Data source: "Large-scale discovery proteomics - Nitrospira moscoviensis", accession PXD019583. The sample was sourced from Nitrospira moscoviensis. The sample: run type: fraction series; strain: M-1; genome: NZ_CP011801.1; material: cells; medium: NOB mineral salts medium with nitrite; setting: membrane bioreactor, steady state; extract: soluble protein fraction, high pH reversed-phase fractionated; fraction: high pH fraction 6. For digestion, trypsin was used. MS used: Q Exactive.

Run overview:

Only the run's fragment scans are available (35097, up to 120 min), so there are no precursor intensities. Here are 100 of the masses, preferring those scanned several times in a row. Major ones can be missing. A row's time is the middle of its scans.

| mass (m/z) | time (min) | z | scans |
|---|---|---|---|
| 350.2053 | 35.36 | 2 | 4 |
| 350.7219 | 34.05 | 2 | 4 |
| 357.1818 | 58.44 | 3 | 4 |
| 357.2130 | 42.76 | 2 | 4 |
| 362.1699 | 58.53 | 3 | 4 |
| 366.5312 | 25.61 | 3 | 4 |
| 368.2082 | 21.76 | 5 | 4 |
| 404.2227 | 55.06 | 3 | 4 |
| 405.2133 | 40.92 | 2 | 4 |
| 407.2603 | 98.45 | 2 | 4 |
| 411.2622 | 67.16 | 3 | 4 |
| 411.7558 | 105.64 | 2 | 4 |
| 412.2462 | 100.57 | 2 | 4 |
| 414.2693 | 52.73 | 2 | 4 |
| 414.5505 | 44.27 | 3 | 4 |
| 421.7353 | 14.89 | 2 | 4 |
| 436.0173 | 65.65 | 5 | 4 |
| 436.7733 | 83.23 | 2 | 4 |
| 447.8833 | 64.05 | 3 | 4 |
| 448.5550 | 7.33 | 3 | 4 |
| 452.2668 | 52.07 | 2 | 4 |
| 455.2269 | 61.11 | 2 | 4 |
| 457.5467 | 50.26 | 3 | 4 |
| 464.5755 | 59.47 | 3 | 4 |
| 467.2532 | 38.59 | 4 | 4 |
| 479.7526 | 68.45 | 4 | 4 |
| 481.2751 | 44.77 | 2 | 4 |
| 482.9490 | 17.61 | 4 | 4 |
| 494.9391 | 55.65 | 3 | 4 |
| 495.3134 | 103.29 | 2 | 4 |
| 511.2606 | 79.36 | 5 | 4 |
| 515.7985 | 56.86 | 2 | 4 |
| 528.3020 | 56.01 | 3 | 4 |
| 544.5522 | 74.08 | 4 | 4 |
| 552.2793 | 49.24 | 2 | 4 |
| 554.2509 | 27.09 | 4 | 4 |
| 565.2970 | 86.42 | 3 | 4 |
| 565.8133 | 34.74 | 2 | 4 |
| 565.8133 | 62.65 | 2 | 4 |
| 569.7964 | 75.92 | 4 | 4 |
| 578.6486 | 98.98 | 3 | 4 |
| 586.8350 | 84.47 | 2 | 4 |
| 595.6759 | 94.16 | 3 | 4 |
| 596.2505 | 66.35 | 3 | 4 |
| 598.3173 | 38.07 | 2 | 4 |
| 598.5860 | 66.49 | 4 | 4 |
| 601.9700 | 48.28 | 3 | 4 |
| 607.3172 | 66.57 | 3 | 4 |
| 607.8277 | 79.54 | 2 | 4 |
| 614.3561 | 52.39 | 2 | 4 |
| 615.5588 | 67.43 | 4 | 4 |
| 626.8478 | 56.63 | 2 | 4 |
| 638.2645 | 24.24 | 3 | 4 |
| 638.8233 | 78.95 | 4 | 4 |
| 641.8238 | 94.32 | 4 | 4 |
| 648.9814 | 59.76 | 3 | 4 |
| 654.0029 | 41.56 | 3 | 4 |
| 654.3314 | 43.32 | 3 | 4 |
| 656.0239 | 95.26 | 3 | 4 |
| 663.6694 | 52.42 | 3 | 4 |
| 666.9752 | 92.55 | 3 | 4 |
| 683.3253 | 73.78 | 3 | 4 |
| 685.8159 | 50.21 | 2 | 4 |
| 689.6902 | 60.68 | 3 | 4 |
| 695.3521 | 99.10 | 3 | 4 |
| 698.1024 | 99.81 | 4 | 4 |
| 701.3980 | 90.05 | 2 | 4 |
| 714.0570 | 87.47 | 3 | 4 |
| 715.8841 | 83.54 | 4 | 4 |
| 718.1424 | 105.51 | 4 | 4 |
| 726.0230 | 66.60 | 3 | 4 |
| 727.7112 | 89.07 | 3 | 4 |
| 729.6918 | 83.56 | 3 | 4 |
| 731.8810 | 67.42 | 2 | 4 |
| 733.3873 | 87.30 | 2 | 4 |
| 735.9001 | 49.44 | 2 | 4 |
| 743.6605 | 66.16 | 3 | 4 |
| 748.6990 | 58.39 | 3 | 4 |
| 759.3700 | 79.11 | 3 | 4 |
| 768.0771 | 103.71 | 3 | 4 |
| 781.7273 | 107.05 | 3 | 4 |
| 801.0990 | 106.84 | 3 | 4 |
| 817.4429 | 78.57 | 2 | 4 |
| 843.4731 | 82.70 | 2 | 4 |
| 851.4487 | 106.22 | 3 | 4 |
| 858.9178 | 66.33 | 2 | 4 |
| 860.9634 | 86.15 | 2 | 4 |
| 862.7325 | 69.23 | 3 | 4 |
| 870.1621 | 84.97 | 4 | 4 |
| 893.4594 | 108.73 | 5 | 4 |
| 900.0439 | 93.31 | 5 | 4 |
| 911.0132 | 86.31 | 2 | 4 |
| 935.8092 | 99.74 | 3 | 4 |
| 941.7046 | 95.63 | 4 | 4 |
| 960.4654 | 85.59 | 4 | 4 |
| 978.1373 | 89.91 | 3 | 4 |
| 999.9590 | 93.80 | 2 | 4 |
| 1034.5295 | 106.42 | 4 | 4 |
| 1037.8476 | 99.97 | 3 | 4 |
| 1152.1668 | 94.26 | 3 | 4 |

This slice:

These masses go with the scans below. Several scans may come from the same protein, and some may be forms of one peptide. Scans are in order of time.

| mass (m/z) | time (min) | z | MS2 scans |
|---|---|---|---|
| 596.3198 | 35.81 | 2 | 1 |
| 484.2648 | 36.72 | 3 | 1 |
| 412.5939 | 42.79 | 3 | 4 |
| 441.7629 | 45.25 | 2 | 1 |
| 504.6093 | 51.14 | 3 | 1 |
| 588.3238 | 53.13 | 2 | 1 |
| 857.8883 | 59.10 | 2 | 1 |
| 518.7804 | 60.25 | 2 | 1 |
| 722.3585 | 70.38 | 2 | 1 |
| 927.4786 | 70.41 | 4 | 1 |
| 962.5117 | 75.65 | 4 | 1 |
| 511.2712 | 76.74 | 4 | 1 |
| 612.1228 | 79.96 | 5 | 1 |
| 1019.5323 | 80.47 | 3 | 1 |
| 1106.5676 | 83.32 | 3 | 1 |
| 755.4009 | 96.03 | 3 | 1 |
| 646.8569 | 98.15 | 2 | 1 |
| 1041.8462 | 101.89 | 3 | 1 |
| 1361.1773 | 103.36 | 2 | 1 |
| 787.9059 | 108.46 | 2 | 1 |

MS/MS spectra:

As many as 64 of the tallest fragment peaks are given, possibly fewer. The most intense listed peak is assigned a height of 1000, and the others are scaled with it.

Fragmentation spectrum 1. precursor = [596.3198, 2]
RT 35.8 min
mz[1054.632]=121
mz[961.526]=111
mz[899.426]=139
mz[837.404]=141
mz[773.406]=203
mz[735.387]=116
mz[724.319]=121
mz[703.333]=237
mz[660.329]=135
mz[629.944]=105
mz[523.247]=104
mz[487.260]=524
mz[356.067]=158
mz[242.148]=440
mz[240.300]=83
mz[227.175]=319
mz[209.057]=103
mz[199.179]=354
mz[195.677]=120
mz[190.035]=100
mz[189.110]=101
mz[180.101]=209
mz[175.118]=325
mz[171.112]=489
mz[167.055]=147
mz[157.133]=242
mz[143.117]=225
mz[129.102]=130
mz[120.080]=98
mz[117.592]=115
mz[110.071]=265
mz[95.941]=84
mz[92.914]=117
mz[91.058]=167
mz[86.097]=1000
Top candidate: VAAIIDSM[Oxidation]TVR - 99%
Source protein: Signal recognition particle protein (ffh, A0A0K2GG99)
Fragment assignments: y1 (175.12) | y6 (724.32) | y7 (837.40) | b2 (171.11) | b3 (242.15) | y6-CH4SO (660.33) | y7-CH4SO (773.41) | a2 (143.12) | immonium L/I (86.10)

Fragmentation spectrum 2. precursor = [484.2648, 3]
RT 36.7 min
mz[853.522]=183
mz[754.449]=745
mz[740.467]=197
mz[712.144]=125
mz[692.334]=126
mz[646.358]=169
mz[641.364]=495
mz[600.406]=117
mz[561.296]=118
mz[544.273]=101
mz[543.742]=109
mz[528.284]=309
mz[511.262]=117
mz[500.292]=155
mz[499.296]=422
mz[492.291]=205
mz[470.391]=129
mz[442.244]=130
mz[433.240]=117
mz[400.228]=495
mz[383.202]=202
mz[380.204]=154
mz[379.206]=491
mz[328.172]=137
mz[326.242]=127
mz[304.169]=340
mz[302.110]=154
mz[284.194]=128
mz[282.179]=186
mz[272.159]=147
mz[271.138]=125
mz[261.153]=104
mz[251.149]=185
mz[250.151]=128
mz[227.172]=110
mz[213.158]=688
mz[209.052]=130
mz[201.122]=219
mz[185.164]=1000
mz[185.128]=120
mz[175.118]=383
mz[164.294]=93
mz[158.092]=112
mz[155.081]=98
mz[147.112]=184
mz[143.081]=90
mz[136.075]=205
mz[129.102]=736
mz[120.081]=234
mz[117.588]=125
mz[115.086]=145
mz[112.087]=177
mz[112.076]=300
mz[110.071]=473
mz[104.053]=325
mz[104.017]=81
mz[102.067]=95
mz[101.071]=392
Top candidate: LHQIPGIMQASQK - 99%
Source protein: Twitching motility protein (pilT, A0A0K2GHR5)
Fragment assignments: y1 (147.11) | y4 (433.24) | y5 (561.30) | y6 (692.33) | b2 (251.15) | b3 (379.21) | b4 (492.29) | b6 (646.36) | y1-H2O (129.10) | y5-NH3 (544.27) | y10-NH3++ (528.28) | immonium Q (101.07) | immonium M (104.05) | immonium H (110.07)
Probable co-eluting peptide: IVILQPGAR [z=2] - y1 (175.12) | b2 (213.16) | b3 (326.24) | y4 (400.23) | y7 (754.45) | y8 (853.52)

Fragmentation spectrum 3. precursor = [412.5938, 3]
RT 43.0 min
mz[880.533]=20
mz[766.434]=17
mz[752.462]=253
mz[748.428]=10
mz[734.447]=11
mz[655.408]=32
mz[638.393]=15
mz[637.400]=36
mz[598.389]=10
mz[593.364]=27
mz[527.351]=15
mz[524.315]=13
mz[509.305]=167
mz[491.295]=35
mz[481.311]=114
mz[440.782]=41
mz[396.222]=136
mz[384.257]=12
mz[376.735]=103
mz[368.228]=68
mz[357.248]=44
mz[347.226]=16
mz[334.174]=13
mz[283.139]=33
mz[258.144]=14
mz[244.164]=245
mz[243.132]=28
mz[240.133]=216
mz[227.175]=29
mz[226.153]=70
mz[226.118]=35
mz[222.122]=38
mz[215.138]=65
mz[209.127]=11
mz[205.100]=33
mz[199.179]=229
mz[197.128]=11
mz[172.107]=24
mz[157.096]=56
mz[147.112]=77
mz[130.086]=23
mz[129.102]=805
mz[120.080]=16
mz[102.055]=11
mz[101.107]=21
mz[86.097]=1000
Top candidate: LLEKPGAGLLPK - 99%
Source protein: Uncharacterized protein (NITMOv2_3924, A0A0K2GHH2)
Fragment assignments: y1 (147.11) | y2 (244.16) | y3 (357.25) | y5 (527.35) | y6 (598.39) | y7 (655.41) | y8 (752.46) | y8++ (376.74) | y9++ (440.78) | b2 (227.18) | y1-H2O (129.10) | y1-NH3 (130.09) | y2-H2O (226.15) | b8-H2O (748.43) | a2 (199.18) | LE-CO internal (215.14) | PGA internal (226.12) | EK-H2O internal (240.13) | LE internal (243.13) | EK internal (258.14) | PGAG internal (283.14) | PGAGL internal (396.22) | PGAGLL internal (509.31) | immonium L/I (86.10) | immonium K (101.11) | immonium E (102.06)

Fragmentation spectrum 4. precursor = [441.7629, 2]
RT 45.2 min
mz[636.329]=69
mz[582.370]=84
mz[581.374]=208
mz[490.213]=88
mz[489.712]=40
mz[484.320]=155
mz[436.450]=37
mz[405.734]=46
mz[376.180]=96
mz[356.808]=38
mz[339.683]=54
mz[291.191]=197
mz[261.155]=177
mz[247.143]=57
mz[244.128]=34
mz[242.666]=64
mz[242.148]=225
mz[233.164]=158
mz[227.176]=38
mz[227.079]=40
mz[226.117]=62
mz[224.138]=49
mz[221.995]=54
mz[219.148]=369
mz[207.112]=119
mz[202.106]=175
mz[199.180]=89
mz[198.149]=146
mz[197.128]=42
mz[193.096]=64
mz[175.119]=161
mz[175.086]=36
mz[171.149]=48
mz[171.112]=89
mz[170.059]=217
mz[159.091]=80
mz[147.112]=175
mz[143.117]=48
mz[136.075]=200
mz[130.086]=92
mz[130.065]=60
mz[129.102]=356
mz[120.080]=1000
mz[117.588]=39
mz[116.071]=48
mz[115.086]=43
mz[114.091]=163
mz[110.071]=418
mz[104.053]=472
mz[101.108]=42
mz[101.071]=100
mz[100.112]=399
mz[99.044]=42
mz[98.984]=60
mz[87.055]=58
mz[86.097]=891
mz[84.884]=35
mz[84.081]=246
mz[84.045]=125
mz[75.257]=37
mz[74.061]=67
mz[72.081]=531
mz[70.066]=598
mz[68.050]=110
Top candidate: LGMPPVIR - 90%
Source protein: Twitching motility protein (pilT, A0A0K2GHR5)
Fragment assignments: y1 (175.12) | y4 (484.32) | y4++ (242.67) | y5 (581.37) | y5++ (291.19) | b2 (171.11) | a2 (143.12) | immonium P (70.07) | immonium V (72.08) | immonium L/I (86.10) | immonium M (104.05)

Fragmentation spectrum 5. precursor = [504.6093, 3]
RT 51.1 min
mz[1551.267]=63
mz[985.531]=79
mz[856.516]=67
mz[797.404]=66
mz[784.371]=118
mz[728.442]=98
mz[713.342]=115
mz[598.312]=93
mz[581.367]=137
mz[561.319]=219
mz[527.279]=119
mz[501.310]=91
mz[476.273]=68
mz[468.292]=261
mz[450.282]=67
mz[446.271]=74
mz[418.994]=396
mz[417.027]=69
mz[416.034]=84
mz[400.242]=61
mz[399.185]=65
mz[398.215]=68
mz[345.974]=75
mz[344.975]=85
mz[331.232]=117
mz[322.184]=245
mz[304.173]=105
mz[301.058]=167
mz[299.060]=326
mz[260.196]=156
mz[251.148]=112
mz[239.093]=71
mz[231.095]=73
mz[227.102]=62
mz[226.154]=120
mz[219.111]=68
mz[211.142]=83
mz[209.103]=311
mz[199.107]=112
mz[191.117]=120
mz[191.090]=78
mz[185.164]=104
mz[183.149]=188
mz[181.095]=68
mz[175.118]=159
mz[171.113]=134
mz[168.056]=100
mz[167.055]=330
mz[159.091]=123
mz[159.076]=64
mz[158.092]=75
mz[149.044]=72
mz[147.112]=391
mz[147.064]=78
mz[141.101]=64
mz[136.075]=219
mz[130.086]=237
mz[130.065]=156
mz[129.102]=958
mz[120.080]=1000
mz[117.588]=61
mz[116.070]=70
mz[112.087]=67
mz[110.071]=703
Top candidate: KPTEAADAFLHALK - 99%
Source protein: Uncharacterized protein (NITMOv2_0555, A0A0K2G7P9)
Fragment assignments: y1 (147.11) | y2 (260.20) | y3 (331.23) | y4 (468.29) | y5 (581.37) | y6 (728.44) | y7++ (400.24) | y9 (985.53) | b2 (226.15) | b5 (527.28) | b6 (598.31) | b7 (713.34) | b8 (784.37) | y1-H2O (129.10) | y1-NH3 (130.09) | y4-H2O (450.28) | LHA internal (322.18) | FLH internal (398.22) | PTEA internal (399.19) | immonium H (110.07) | immonium F (120.08)

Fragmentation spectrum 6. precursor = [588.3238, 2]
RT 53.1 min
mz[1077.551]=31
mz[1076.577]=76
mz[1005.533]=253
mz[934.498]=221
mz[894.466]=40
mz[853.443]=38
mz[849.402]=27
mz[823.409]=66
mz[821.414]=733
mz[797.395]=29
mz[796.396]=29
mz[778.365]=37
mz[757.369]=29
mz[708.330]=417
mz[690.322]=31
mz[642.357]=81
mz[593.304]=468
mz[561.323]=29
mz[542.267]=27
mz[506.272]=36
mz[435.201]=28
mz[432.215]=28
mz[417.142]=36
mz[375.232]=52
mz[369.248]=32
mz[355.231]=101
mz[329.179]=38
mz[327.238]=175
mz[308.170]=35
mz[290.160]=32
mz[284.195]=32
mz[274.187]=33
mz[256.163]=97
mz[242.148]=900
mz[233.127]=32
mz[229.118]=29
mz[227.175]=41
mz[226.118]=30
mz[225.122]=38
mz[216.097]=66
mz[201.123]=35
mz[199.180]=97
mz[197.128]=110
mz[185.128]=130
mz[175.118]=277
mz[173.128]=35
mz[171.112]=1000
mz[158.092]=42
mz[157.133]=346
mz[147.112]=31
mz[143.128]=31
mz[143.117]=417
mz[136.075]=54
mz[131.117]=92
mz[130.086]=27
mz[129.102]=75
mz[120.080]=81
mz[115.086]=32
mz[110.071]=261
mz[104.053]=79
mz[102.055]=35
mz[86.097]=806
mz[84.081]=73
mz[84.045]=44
Compared with scan 1, this peptide measures about 15.99 Da lighter. Recurring here: that scan's b2, b3 and y1. Shifted by that mass: that scan's y6 to 708.33, y7 to 821.41.
Top candidate: VAAIIDSMTVR - 99%
Source protein: Signal recognition particle protein (ffh, A0A0K2GG99)
Fragment assignments: y1 (175.12) | y2 (274.19) | y3 (375.23) | y4 (506.27) | y5 (593.30) | y6 (708.33) | y7 (821.41) | y8 (934.50) | y9 (1005.53) | y10 (1076.58) | b2 (171.11) | b3 (242.15) | b4 (355.23) | y1-NH3 (158.09) | y6-H2O (690.32) | a2 (143.12) | a4 (327.24) | AI-CO internal (157.13) | TV-CO internal (173.13) | AI internal (185.13) | II-CO internal (199.18) | TV internal (201.12) | II internal (227.18) | ID internal (229.12) | AAI internal (256.16) | AAII internal (369.25) | immonium L/I (86.10) | immonium M (104.05)

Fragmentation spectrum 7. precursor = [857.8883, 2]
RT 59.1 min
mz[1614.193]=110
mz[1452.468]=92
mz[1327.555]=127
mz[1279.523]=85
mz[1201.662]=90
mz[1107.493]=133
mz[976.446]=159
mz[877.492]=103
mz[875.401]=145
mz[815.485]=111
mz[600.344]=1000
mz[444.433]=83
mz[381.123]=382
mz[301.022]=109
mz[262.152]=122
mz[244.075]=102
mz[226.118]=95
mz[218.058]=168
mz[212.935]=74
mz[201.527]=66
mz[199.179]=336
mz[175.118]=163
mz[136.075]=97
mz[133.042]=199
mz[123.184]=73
Top candidate: LIC[Carbamidomethyl]GYMTC[Carbamidomethyl]DPQLSR selected as M+1 - 99%
Source protein: Transcriptional regulator, AraC family (NITMOv2_1714, A0A0K2GB84)
Fragment assignments: y1 (175.12) | y2 (262.15) | y5 (600.34) | y7 (875.40) | y8 (976.45) | y9 (1107.49) | a2 (199.18) | C[Carbamidomethyl]G internal (218.06) | PQ internal (226.12) | C[Carbamidomethyl]GY internal (381.12) | immonium C(cam) (133.04) | immonium Y (136.08)

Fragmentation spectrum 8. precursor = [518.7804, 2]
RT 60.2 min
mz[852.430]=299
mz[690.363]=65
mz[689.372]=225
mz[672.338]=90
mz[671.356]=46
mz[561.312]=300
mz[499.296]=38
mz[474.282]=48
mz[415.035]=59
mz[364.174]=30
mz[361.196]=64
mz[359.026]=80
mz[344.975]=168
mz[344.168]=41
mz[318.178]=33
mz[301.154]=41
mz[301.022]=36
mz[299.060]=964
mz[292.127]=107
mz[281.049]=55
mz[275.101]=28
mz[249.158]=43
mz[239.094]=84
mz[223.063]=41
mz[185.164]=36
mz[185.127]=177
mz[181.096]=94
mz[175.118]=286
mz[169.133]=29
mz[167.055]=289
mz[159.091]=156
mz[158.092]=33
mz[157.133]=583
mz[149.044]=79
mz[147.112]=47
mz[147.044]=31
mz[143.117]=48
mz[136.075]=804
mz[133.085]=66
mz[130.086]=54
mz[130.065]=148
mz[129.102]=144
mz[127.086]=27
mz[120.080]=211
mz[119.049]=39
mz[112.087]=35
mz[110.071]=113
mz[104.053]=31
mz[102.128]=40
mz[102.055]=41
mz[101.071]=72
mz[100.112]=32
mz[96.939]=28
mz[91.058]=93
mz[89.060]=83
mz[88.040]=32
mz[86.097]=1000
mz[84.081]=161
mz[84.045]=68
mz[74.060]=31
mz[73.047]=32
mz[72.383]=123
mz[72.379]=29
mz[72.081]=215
Top candidate: ALYQSLWR - 99%
Source protein: Putative ABC transporter, permease component (NITMOv2_0969, A0A0K2G8X3)
Fragment assignments: y1 (175.12) | y2 (361.20) | y3 (474.28) | y4 (561.31) | y5 (689.37) | y6 (852.43) | b2 (185.13) | y1-NH3 (158.09) | y2-NH3 (344.17) | y5-H2O (671.36) | y5-NH3 (672.34) | a2 (157.13) | YQ internal (292.13) | immonium Q-NH3 (84.05) | immonium L/I (86.10) | immonium Q (101.07) | immonium R-NH3 (112.09) | immonium Y (136.08) | immonium W (159.09)

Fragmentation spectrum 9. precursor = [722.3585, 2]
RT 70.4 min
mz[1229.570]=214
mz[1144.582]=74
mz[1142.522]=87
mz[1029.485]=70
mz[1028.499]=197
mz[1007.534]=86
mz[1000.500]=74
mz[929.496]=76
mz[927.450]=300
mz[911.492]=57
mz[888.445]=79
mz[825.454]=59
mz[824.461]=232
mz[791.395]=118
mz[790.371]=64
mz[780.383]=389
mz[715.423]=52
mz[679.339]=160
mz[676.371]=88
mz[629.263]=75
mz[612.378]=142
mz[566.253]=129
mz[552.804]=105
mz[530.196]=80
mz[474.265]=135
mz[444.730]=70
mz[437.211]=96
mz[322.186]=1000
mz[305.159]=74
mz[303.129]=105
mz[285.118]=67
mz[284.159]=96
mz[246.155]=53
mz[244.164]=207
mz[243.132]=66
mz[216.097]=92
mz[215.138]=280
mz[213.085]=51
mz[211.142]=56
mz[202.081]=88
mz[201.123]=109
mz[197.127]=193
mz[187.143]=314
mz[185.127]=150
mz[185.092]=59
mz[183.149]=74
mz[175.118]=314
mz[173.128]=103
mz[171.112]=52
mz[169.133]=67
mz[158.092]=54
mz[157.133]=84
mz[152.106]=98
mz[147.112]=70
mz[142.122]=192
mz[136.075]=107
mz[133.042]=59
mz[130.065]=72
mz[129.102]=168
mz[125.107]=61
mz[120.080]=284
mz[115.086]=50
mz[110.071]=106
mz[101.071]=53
Top candidate: LTSNTFTLEDFR - 99%
Source protein: Signal recognition particle protein (ffh, A0A0K2GG99)
Fragment assignments: y1 (175.12) | y2 (322.19) | y3 (437.21) | y4 (566.25) | y5 (679.34) | y6 (780.38) | y7 (927.45) | y8 (1028.50) | y10 (1229.57) | b2 (215.14) | y1-NH3 (158.09) | y2-NH3 (305.16) | b2-H2O (197.13) | b3-H2O (284.16) | a2 (187.14) | SN internal (202.08) | NT internal (216.10) | LE internal (243.13) | TSN-H2O internal (285.12) | TSN internal (303.13) | immonium F (120.08)

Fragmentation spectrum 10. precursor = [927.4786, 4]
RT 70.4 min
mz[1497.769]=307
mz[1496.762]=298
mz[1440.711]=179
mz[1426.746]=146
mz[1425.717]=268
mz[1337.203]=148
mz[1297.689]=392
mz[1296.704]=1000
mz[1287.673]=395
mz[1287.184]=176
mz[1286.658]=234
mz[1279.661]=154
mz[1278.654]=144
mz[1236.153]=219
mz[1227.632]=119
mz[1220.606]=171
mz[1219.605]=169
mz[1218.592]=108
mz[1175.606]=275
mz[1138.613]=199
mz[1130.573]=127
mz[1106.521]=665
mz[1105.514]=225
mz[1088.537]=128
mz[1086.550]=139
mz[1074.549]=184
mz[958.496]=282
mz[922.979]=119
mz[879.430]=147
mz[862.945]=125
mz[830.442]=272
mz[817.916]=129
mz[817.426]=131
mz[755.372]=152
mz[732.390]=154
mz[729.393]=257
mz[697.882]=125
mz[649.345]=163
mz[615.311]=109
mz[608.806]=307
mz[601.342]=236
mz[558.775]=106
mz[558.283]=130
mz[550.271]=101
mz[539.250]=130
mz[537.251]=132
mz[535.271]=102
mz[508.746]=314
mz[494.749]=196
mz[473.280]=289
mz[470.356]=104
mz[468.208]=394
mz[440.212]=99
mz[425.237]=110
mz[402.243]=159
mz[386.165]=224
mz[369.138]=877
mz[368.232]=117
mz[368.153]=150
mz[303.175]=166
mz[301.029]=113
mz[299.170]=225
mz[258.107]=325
Top candidate: QEQVAVQNHVTPVVETIAQHAEPIQQTQQAVQR selected as M+2 - 85%; else QEQVAVQN[Deamidated]HVTPVVETIAQHAEPIQQTQQAVQR selected as M+1 - 10%
Source protein: Putative TonB protein (NITMOv2_0910, A0A0K2G8Z7)
Fragment assignments (first sequence): y2 (303.18) | y3 (402.24) | y4 (473.28) | y5 (601.34) | y6 (729.39) | y7 (830.44) | y8 (958.50) | y9 (1086.55) | y11 (1296.70) | y12 (1425.72) | y13 (1496.76) | y14++ (817.43) | y17+++ (649.35) | y19++ (1088.54) | y22++ (1236.15) | y23++ (1286.66) | b2 (258.11) | b3 (386.17) | y9-NH3++ (535.27) | y11-NH3 (1279.66) | y22-NH3++ (1227.63) | b3-H2O (368.15) | b3-NH3 (369.14) | b4-NH3 (468.21) | b5-NH3 (539.25) | b8-H2O (879.43) | b9-H2O++ (508.75) | b10-H2O++ (558.28) | b10-NH3++ (558.78) | b11-H2O++ (608.81) | QVA internal (299.17) | PVVE internal (425.24) | y13 iso1 (1497.77)

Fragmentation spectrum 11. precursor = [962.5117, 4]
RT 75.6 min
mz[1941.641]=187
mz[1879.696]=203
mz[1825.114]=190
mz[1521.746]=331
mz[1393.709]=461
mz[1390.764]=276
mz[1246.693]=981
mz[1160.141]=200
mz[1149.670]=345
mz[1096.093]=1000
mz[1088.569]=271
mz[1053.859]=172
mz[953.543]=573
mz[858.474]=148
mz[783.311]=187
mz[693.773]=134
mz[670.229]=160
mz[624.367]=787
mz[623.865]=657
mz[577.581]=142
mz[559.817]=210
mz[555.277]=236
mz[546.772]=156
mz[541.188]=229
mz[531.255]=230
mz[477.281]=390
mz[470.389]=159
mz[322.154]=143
Top candidate: QGDQEELLTLAVTEKPPAPAGPAAAGSPPVPAQGSPLRK selected as M+1 - 55%
Source protein: General secretion pathway protein C (NITMOv2_2104, A0A0K2GC34), if the peptide is right
Fragment assignments: y9 (953.54) | y9++ (477.28) | y11 (1149.67) | y12 (1246.69) | y12++ (623.87) | y14 (1390.76) | y24++ (1096.09) | y25++ (1160.14) | b5-NH3 (541.19) | b6-NH3 (670.23) | b7-NH3 (783.31) | y12++ iso1 (624.37)

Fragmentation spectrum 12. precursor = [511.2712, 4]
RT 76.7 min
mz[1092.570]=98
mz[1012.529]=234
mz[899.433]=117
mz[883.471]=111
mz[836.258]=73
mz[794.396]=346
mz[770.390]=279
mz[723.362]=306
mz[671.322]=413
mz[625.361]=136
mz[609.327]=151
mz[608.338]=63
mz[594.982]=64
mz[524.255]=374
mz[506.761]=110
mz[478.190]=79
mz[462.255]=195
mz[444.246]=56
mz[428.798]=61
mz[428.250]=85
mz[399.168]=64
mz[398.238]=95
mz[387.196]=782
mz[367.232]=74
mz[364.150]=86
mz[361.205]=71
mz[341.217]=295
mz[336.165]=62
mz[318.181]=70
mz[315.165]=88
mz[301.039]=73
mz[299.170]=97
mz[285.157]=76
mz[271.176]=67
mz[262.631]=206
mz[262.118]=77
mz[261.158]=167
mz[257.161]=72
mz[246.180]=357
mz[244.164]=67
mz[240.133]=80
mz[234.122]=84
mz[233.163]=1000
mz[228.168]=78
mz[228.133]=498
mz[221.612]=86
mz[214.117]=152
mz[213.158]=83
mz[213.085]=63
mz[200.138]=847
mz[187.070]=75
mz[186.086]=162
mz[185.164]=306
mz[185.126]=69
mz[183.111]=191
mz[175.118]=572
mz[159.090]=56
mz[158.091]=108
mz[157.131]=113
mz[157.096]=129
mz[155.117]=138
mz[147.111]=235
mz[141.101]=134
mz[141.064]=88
Top candidate: FIGVGEKLDALEVFHPDR - 99%
Source protein: Signal recognition particle protein (ffh, A0A0K2GG99)
Fragment assignments: y1 (175.12) | y3 (387.20) | y4 (524.26) | y4++ (262.63) | y5 (671.32) | y5++ (336.17) | y6 (770.39) | y7 (899.43) | y8++ (506.76) | b2 (261.16) | b3 (318.18) | y1-NH3 (158.09) | a2 (233.16) | GVG internal (214.12) | GEK internal (315.17) | GEKL internal (428.25)

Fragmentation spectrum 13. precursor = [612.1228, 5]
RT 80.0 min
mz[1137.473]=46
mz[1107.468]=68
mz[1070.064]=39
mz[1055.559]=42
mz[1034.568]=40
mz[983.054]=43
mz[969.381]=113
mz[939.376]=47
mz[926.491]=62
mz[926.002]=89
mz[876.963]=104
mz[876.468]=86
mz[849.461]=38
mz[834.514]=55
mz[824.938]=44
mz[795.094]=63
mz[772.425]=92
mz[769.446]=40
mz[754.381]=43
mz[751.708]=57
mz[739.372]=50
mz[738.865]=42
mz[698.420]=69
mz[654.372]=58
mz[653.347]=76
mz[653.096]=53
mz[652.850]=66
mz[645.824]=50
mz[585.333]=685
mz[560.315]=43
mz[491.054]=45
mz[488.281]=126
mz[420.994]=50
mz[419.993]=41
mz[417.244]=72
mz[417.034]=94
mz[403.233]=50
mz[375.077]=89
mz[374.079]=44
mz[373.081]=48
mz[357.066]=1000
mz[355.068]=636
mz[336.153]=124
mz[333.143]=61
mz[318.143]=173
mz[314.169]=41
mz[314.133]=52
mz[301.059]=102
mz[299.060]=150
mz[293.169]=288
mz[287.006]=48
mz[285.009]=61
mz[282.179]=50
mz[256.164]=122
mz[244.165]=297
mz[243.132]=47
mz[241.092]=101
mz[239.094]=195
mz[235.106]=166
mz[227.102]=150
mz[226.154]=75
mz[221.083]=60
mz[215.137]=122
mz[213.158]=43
Top candidate: SFTLPESVEEGGVKAEYKDGVLNLHLPK - 60%
Source protein: Heat shock protein, Hsp20 family (NITMOv2_2089, A0A0K2GC20), if the peptide is right
Fragment assignments: y2 (244.17) | y7 (834.51) | b2 (235.11) | b3 (336.15) | y2-H2O (226.15) | b3-H2O (318.14)

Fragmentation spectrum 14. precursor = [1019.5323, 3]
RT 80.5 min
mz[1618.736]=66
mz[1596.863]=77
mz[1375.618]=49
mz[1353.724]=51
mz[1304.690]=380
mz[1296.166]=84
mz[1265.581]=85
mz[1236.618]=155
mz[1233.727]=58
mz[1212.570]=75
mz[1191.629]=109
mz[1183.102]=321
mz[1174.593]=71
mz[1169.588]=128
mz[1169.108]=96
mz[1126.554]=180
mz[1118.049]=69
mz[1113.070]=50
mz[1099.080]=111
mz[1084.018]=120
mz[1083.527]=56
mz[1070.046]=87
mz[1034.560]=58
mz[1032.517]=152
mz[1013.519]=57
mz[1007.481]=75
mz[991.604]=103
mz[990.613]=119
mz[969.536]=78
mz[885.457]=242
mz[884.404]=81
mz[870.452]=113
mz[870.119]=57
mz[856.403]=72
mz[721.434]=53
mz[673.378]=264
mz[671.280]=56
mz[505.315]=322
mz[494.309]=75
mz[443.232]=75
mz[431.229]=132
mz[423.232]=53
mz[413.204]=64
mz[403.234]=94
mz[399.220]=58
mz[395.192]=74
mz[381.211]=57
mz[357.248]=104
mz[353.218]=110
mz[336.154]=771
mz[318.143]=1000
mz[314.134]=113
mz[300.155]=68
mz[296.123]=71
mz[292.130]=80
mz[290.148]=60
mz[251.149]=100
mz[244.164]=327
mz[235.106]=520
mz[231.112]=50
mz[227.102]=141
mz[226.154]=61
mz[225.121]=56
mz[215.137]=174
Top candidate: SFTLPESVEEGGVKAEYKDGVLNLHLPK - 90%
Source protein: Heat shock protein, Hsp20 family (NITMOv2_2089, A0A0K2GC20)
Fragment assignments: y2 (244.16) | y3 (357.25) | y4 (494.31) | y6 (721.43) | y9 (990.61) | y11 (1233.73) | y14 (1596.86) | y18++ (969.54) | y22++ (1191.63) | y24++ (1304.69) | b2 (235.11) | b3 (336.15) | y2-H2O (226.15) | y22-NH3++ (1183.10) | y24-NH3++ (1296.17) | b3-H2O (318.14) | b4-H2O (431.23) | parent-H2O+++ (1013.52) | TL internal (215.14) | PE internal (227.10) | LH internal (251.15) | PES-H2O internal (296.12) | PES internal (314.13) | PESV internal (413.20) | PESVEE internal (671.28)
Probable co-eluting peptide: EIGVMPEHPGPPPENNQGFFPDHLFTR [z=3] - b3 (300.16) | b4 (399.22) | y3 (423.23) | y5 (673.38) | y7 (885.46) | y8 (1032.52) | y10 (1236.62)

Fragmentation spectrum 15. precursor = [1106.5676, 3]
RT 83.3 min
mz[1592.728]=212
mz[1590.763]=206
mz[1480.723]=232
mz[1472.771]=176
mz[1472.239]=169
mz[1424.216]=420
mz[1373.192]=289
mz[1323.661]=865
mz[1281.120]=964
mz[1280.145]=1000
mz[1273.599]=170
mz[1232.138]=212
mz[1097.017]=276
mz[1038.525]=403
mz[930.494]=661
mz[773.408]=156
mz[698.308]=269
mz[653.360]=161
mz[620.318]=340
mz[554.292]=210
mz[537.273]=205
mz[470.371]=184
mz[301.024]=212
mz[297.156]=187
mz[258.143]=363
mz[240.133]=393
Top candidate: not identified

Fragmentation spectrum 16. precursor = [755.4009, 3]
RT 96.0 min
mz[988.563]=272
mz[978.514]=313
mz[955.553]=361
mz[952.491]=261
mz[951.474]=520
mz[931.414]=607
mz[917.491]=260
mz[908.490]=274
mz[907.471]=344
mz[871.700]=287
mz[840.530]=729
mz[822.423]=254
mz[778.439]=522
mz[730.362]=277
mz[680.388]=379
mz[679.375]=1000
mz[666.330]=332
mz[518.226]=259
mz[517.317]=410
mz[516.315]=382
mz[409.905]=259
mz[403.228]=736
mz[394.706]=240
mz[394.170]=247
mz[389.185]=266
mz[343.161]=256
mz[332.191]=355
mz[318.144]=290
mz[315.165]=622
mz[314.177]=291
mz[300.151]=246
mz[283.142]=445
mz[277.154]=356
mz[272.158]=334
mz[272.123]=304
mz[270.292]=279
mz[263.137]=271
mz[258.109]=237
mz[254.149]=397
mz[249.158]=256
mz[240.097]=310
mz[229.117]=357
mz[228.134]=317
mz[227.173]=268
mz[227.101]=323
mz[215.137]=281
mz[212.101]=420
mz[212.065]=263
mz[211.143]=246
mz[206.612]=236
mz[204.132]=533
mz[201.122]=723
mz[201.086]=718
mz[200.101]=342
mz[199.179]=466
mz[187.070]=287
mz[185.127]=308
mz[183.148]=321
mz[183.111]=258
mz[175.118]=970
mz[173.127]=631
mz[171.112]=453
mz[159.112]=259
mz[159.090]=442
Top candidate: LKPGYAEALNDLAEVYLAQGK selected as M+1 - 85%
Source protein: Uncharacterized protein (NITMOv2_0555, A0A0K2G7P9)
Fragment assignments: y2 (204.13) | y3 (332.19) | y4 (403.23) | y5 (516.32) | y6 (679.38) | y7 (778.44) | y8 (907.47) | y9 (978.51) | y3-H2O (314.18) | y3-NH3 (315.17) | y5 iso1 (517.32)

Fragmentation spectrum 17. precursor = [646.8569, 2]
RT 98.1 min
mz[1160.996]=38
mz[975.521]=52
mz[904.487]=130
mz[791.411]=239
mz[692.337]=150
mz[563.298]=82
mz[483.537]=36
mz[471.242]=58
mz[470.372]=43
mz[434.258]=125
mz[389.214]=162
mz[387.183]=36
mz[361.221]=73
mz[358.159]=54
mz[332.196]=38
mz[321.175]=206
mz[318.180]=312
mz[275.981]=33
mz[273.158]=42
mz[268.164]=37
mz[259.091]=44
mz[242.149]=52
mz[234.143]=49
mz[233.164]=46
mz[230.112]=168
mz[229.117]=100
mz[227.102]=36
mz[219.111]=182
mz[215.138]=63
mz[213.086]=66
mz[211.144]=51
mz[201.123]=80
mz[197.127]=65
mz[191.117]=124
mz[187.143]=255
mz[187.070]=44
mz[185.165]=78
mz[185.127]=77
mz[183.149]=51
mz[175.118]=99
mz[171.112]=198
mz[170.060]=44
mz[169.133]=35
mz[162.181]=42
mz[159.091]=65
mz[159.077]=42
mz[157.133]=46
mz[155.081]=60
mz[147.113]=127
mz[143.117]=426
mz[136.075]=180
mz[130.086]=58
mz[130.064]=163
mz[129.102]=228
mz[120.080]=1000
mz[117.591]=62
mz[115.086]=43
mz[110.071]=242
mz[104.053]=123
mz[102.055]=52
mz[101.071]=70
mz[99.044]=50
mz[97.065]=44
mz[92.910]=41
Top candidate: GIFAIVEELSSK - 99%
Source protein: General secretion pathway protein C (NITMOv2_2104, A0A0K2GC34)
Fragment assignments: y1 (147.11) | y2 (234.14) | y3 (321.18) | y4 (434.26) | y5 (563.30) | y6 (692.34) | y7 (791.41) | y8 (904.49) | y9 (975.52) | b2 (171.11) | b3 (318.18) | b4 (389.21) | y1-H2O (129.10) | y1-NH3 (130.09) | a2 (143.12) | a4 (361.22) | AI-CO internal (157.13) | AI internal (185.13) | FA-CO internal (191.12) | LS internal (201.12) | FA internal (219.11) | VE internal (229.12) | EE internal (259.09) | IFA internal (332.20) | VEE internal (358.16) | IVEE internal (471.24) | immonium E (102.06) | immonium F (120.08)

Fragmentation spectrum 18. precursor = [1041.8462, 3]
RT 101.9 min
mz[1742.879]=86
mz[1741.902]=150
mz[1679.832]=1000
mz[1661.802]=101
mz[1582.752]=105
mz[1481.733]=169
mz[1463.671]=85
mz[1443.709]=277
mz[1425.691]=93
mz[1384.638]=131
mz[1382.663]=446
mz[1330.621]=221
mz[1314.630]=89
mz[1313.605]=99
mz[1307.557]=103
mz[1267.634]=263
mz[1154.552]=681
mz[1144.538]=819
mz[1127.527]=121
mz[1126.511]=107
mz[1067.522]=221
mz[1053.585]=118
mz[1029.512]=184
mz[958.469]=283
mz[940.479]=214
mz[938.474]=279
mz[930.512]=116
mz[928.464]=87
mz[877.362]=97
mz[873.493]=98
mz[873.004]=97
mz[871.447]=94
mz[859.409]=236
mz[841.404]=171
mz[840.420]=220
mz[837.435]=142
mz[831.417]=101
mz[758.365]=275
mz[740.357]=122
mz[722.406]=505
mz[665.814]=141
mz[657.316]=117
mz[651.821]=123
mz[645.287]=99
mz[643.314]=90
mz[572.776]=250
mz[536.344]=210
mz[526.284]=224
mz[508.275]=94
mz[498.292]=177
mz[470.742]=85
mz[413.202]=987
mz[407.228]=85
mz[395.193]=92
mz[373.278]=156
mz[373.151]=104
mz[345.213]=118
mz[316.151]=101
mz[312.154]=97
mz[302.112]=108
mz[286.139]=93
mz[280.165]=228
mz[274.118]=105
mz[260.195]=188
Top candidate: TN[Deamidated]GKENLTVADWIPTVDISETDGEYLIK selected as M+1 - 85%; else TNGKEN[Deamidated]LTVADWIPTVDISETDGEYLIK selected as M+1 - 5%
Source protein: Heat shock protein, Hsp20 family (NITMOv2_2089, A0A0K2GC20)
Fragment assignments (first sequence): y2 (260.20) | y3 (373.28) | y4 (536.34) | y6 (722.41) | y7 (837.44) | y8 (938.47) | y9 (1067.52) | y10 (1154.55) | y11 (1267.63) | y12 (1382.66) | y13 (1481.73) | y15 (1679.83) | y15++ (840.42) | b6 (645.29) | b7 (758.37) | b8 (859.41) | b9 (958.47) | b10 (1029.51) | b11 (1144.54) | b11++ (572.78) | b12 (1330.62) | b12++ (665.81) | b13 (1443.71) | b17++ (928.46) | y15-H2O (1661.80) | y15-H2O++ (831.42) | b7-H2O (740.36) | b8-H2O (841.40) | b9-H2O (940.48) | b9-H2O++ (470.74) | b11-NH3 (1127.53) | b12-NH3 (1313.61) | b13-H2O (1425.69) | DW-CO internal (274.12) | VAD internal (286.14) | DW internal (302.11) | TVD internal (316.15) | ADW internal (373.15) | PTVD internal (413.20) | PTVDI internal (526.28)

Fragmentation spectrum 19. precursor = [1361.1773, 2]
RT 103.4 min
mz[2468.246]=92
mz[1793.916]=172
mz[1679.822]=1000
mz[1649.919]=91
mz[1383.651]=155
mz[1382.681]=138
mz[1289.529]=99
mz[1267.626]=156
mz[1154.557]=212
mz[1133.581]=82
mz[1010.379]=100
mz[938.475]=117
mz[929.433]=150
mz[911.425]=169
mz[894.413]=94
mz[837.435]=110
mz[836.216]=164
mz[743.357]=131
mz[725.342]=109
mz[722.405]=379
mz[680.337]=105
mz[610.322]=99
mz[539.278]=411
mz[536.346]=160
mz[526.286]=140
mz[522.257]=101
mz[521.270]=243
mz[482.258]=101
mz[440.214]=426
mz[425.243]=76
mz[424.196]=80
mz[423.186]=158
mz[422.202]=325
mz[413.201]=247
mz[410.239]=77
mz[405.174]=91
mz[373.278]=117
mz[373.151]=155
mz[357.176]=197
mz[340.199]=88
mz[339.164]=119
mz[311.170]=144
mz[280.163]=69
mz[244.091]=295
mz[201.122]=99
Top candidate: ENLTVADWIPTVDISETDGEYLIK - 99%
Source protein: Heat shock protein, Hsp20 family (NITMOv2_2089, A0A0K2GC20)
Fragment assignments: y3 (373.28) | y4 (536.35) | y6 (722.41) | y7 (837.44) | y8 (938.48) | y10 (1154.56) | y11 (1267.63) | y12 (1382.68) | y15 (1679.82) | b2 (244.09) | b3 (357.18) | b7 (743.36) | b8 (929.43) | b3-H2O (339.16) | b4-H2O (440.21) | b5-H2O (539.28) | b6-H2O (610.32) | b7-H2O (725.34) | b8-H2O (911.43) | TV internal (201.12) | ADW internal (373.15) | PTVD internal (413.20) | PTVDI internal (526.29)

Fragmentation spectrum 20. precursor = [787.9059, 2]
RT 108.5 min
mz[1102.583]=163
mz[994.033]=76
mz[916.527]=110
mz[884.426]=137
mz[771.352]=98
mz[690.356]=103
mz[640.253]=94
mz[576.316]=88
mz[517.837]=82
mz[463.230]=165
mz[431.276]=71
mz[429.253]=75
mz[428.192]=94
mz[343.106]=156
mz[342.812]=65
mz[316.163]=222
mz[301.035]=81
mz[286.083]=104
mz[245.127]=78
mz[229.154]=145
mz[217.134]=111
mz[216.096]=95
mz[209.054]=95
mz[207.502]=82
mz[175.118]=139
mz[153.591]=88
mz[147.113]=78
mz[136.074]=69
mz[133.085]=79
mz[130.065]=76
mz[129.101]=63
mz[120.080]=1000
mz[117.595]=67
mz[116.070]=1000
Top candidate: GADGDELLLPFAFLP - 90%
Source protein: YkgJ family cysteine cluster protein (NITMOv2_4348, A0A0K2GIM8)
Fragment assignments: y1 (116.07) | y2 (229.15) | b8 (771.35) | b9 (884.43) | b7-H2O (640.25) | a3 (216.10) | PF-CO internal (217.13) | PF internal (245.13) | PFA internal (316.16) | PFAFL internal (576.32) | immonium F (120.08)

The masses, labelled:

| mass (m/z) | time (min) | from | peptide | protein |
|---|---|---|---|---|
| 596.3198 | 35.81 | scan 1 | VAAIIDSM[Oxidation]TVR | ffh |
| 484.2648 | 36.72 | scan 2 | LHQIPGIMQASQK | pilT |
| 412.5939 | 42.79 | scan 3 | LLEKPGAGLLPK | Uncharacterized protein (A0A0K2GHH2) |
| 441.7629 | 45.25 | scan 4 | LGMPPVIR | pilT |
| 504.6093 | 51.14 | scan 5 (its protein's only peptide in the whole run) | KPTEAADAFLHALK | Uncharacterized protein (A0A0K2G7P9) (rests on one peptide) |
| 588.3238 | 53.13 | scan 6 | VAAIIDSMTVR | ffh |
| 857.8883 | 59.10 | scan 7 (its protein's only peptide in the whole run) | LIC[Carbamidomethyl]GYMTC[Carbamidomethyl]DPQLSR selected as M+1 | Transcriptional regulator, AraC family (A0A0K2GB84) (rests on one peptide) |
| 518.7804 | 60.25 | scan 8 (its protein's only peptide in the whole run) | ALYQSLWR | Putative ABC transporter, permease component (A0A0K2G8X3) (rests on one peptide) |
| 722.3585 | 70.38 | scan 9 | LTSNTFTLEDFR | ffh |
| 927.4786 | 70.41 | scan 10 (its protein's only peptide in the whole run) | QEQVAVQNHVTPVVETIAQHAEPIQQTQQAVQR selected as M+2 | Putative TonB protein (A0A0K2G8Z7) (rests on one peptide) |
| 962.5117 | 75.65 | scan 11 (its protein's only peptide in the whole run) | QGDQEELLTLAVTEKPPAPAGPAAAGSPPVPAQGSPLRK selected as M+1 (uncertain) | General secretion pathway protein C (A0A0K2GC34), if the peptide is right (rests on one peptide) |
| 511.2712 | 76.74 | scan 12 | FIGVGEKLDALEVFHPDR | ffh |
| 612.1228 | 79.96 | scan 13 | SFTLPESVEEGGVKAEYKDGVLNLHLPK (uncertain) | Heat shock protein, Hsp20 family (A0A0K2GC20), if the peptide is right |
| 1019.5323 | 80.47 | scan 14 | SFTLPESVEEGGVKAEYKDGVLNLHLPK | Heat shock protein, Hsp20 family (A0A0K2GC20) |
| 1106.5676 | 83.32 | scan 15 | unknown | - |
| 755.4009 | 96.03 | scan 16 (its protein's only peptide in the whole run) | LKPGYAEALNDLAEVYLAQGK selected as M+1 | Uncharacterized protein (A0A0K2G7P9) (rests on one peptide) |
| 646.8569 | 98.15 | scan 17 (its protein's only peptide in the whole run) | GIFAIVEELSSK | General secretion pathway protein C (A0A0K2GC34) (rests on one peptide) |
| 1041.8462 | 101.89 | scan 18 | TN[Deamidated]GKENLTVADWIPTVDISETDGEYLIK selected as M+1 | Heat shock protein, Hsp20 family (A0A0K2GC20) |
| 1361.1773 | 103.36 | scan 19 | ENLTVADWIPTVDISETDGEYLIK | Heat shock protein, Hsp20 family (A0A0K2GC20) |
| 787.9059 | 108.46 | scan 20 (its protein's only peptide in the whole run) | GADGDELLLPFAFLP | YkgJ family cysteine cluster protein (A0A0K2GIM8) (rests on one peptide) |

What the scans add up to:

- Scans 1, 6, 9 and 12: 3 peptides of Signal recognition particle protein (ffh, A0A0K2GG99). These scans cover residues 275-292, 326-337 and 378-388 of its 448 residues.
- Scans 2 and 4: 2 peptides of Twitching motility protein (pilT, A0A0K2GHR5). These scans cover residues 109-116 and 298-310 of its 352 residues.
- Scans 5 and 16: 2 peptides of Uncharacterized protein (NITMOv2_0555, A0A0K2G7P9). These scans cover residues 84-118 of its 353 residues.
- Scans 14, 18 and 19: 3 peptides of Heat shock protein, Hsp20 family (NITMOv2_2089, A0A0K2GC20). These scans cover residues 30-57 and 107-134 of its 148 residues. Scan 13 may belong here too.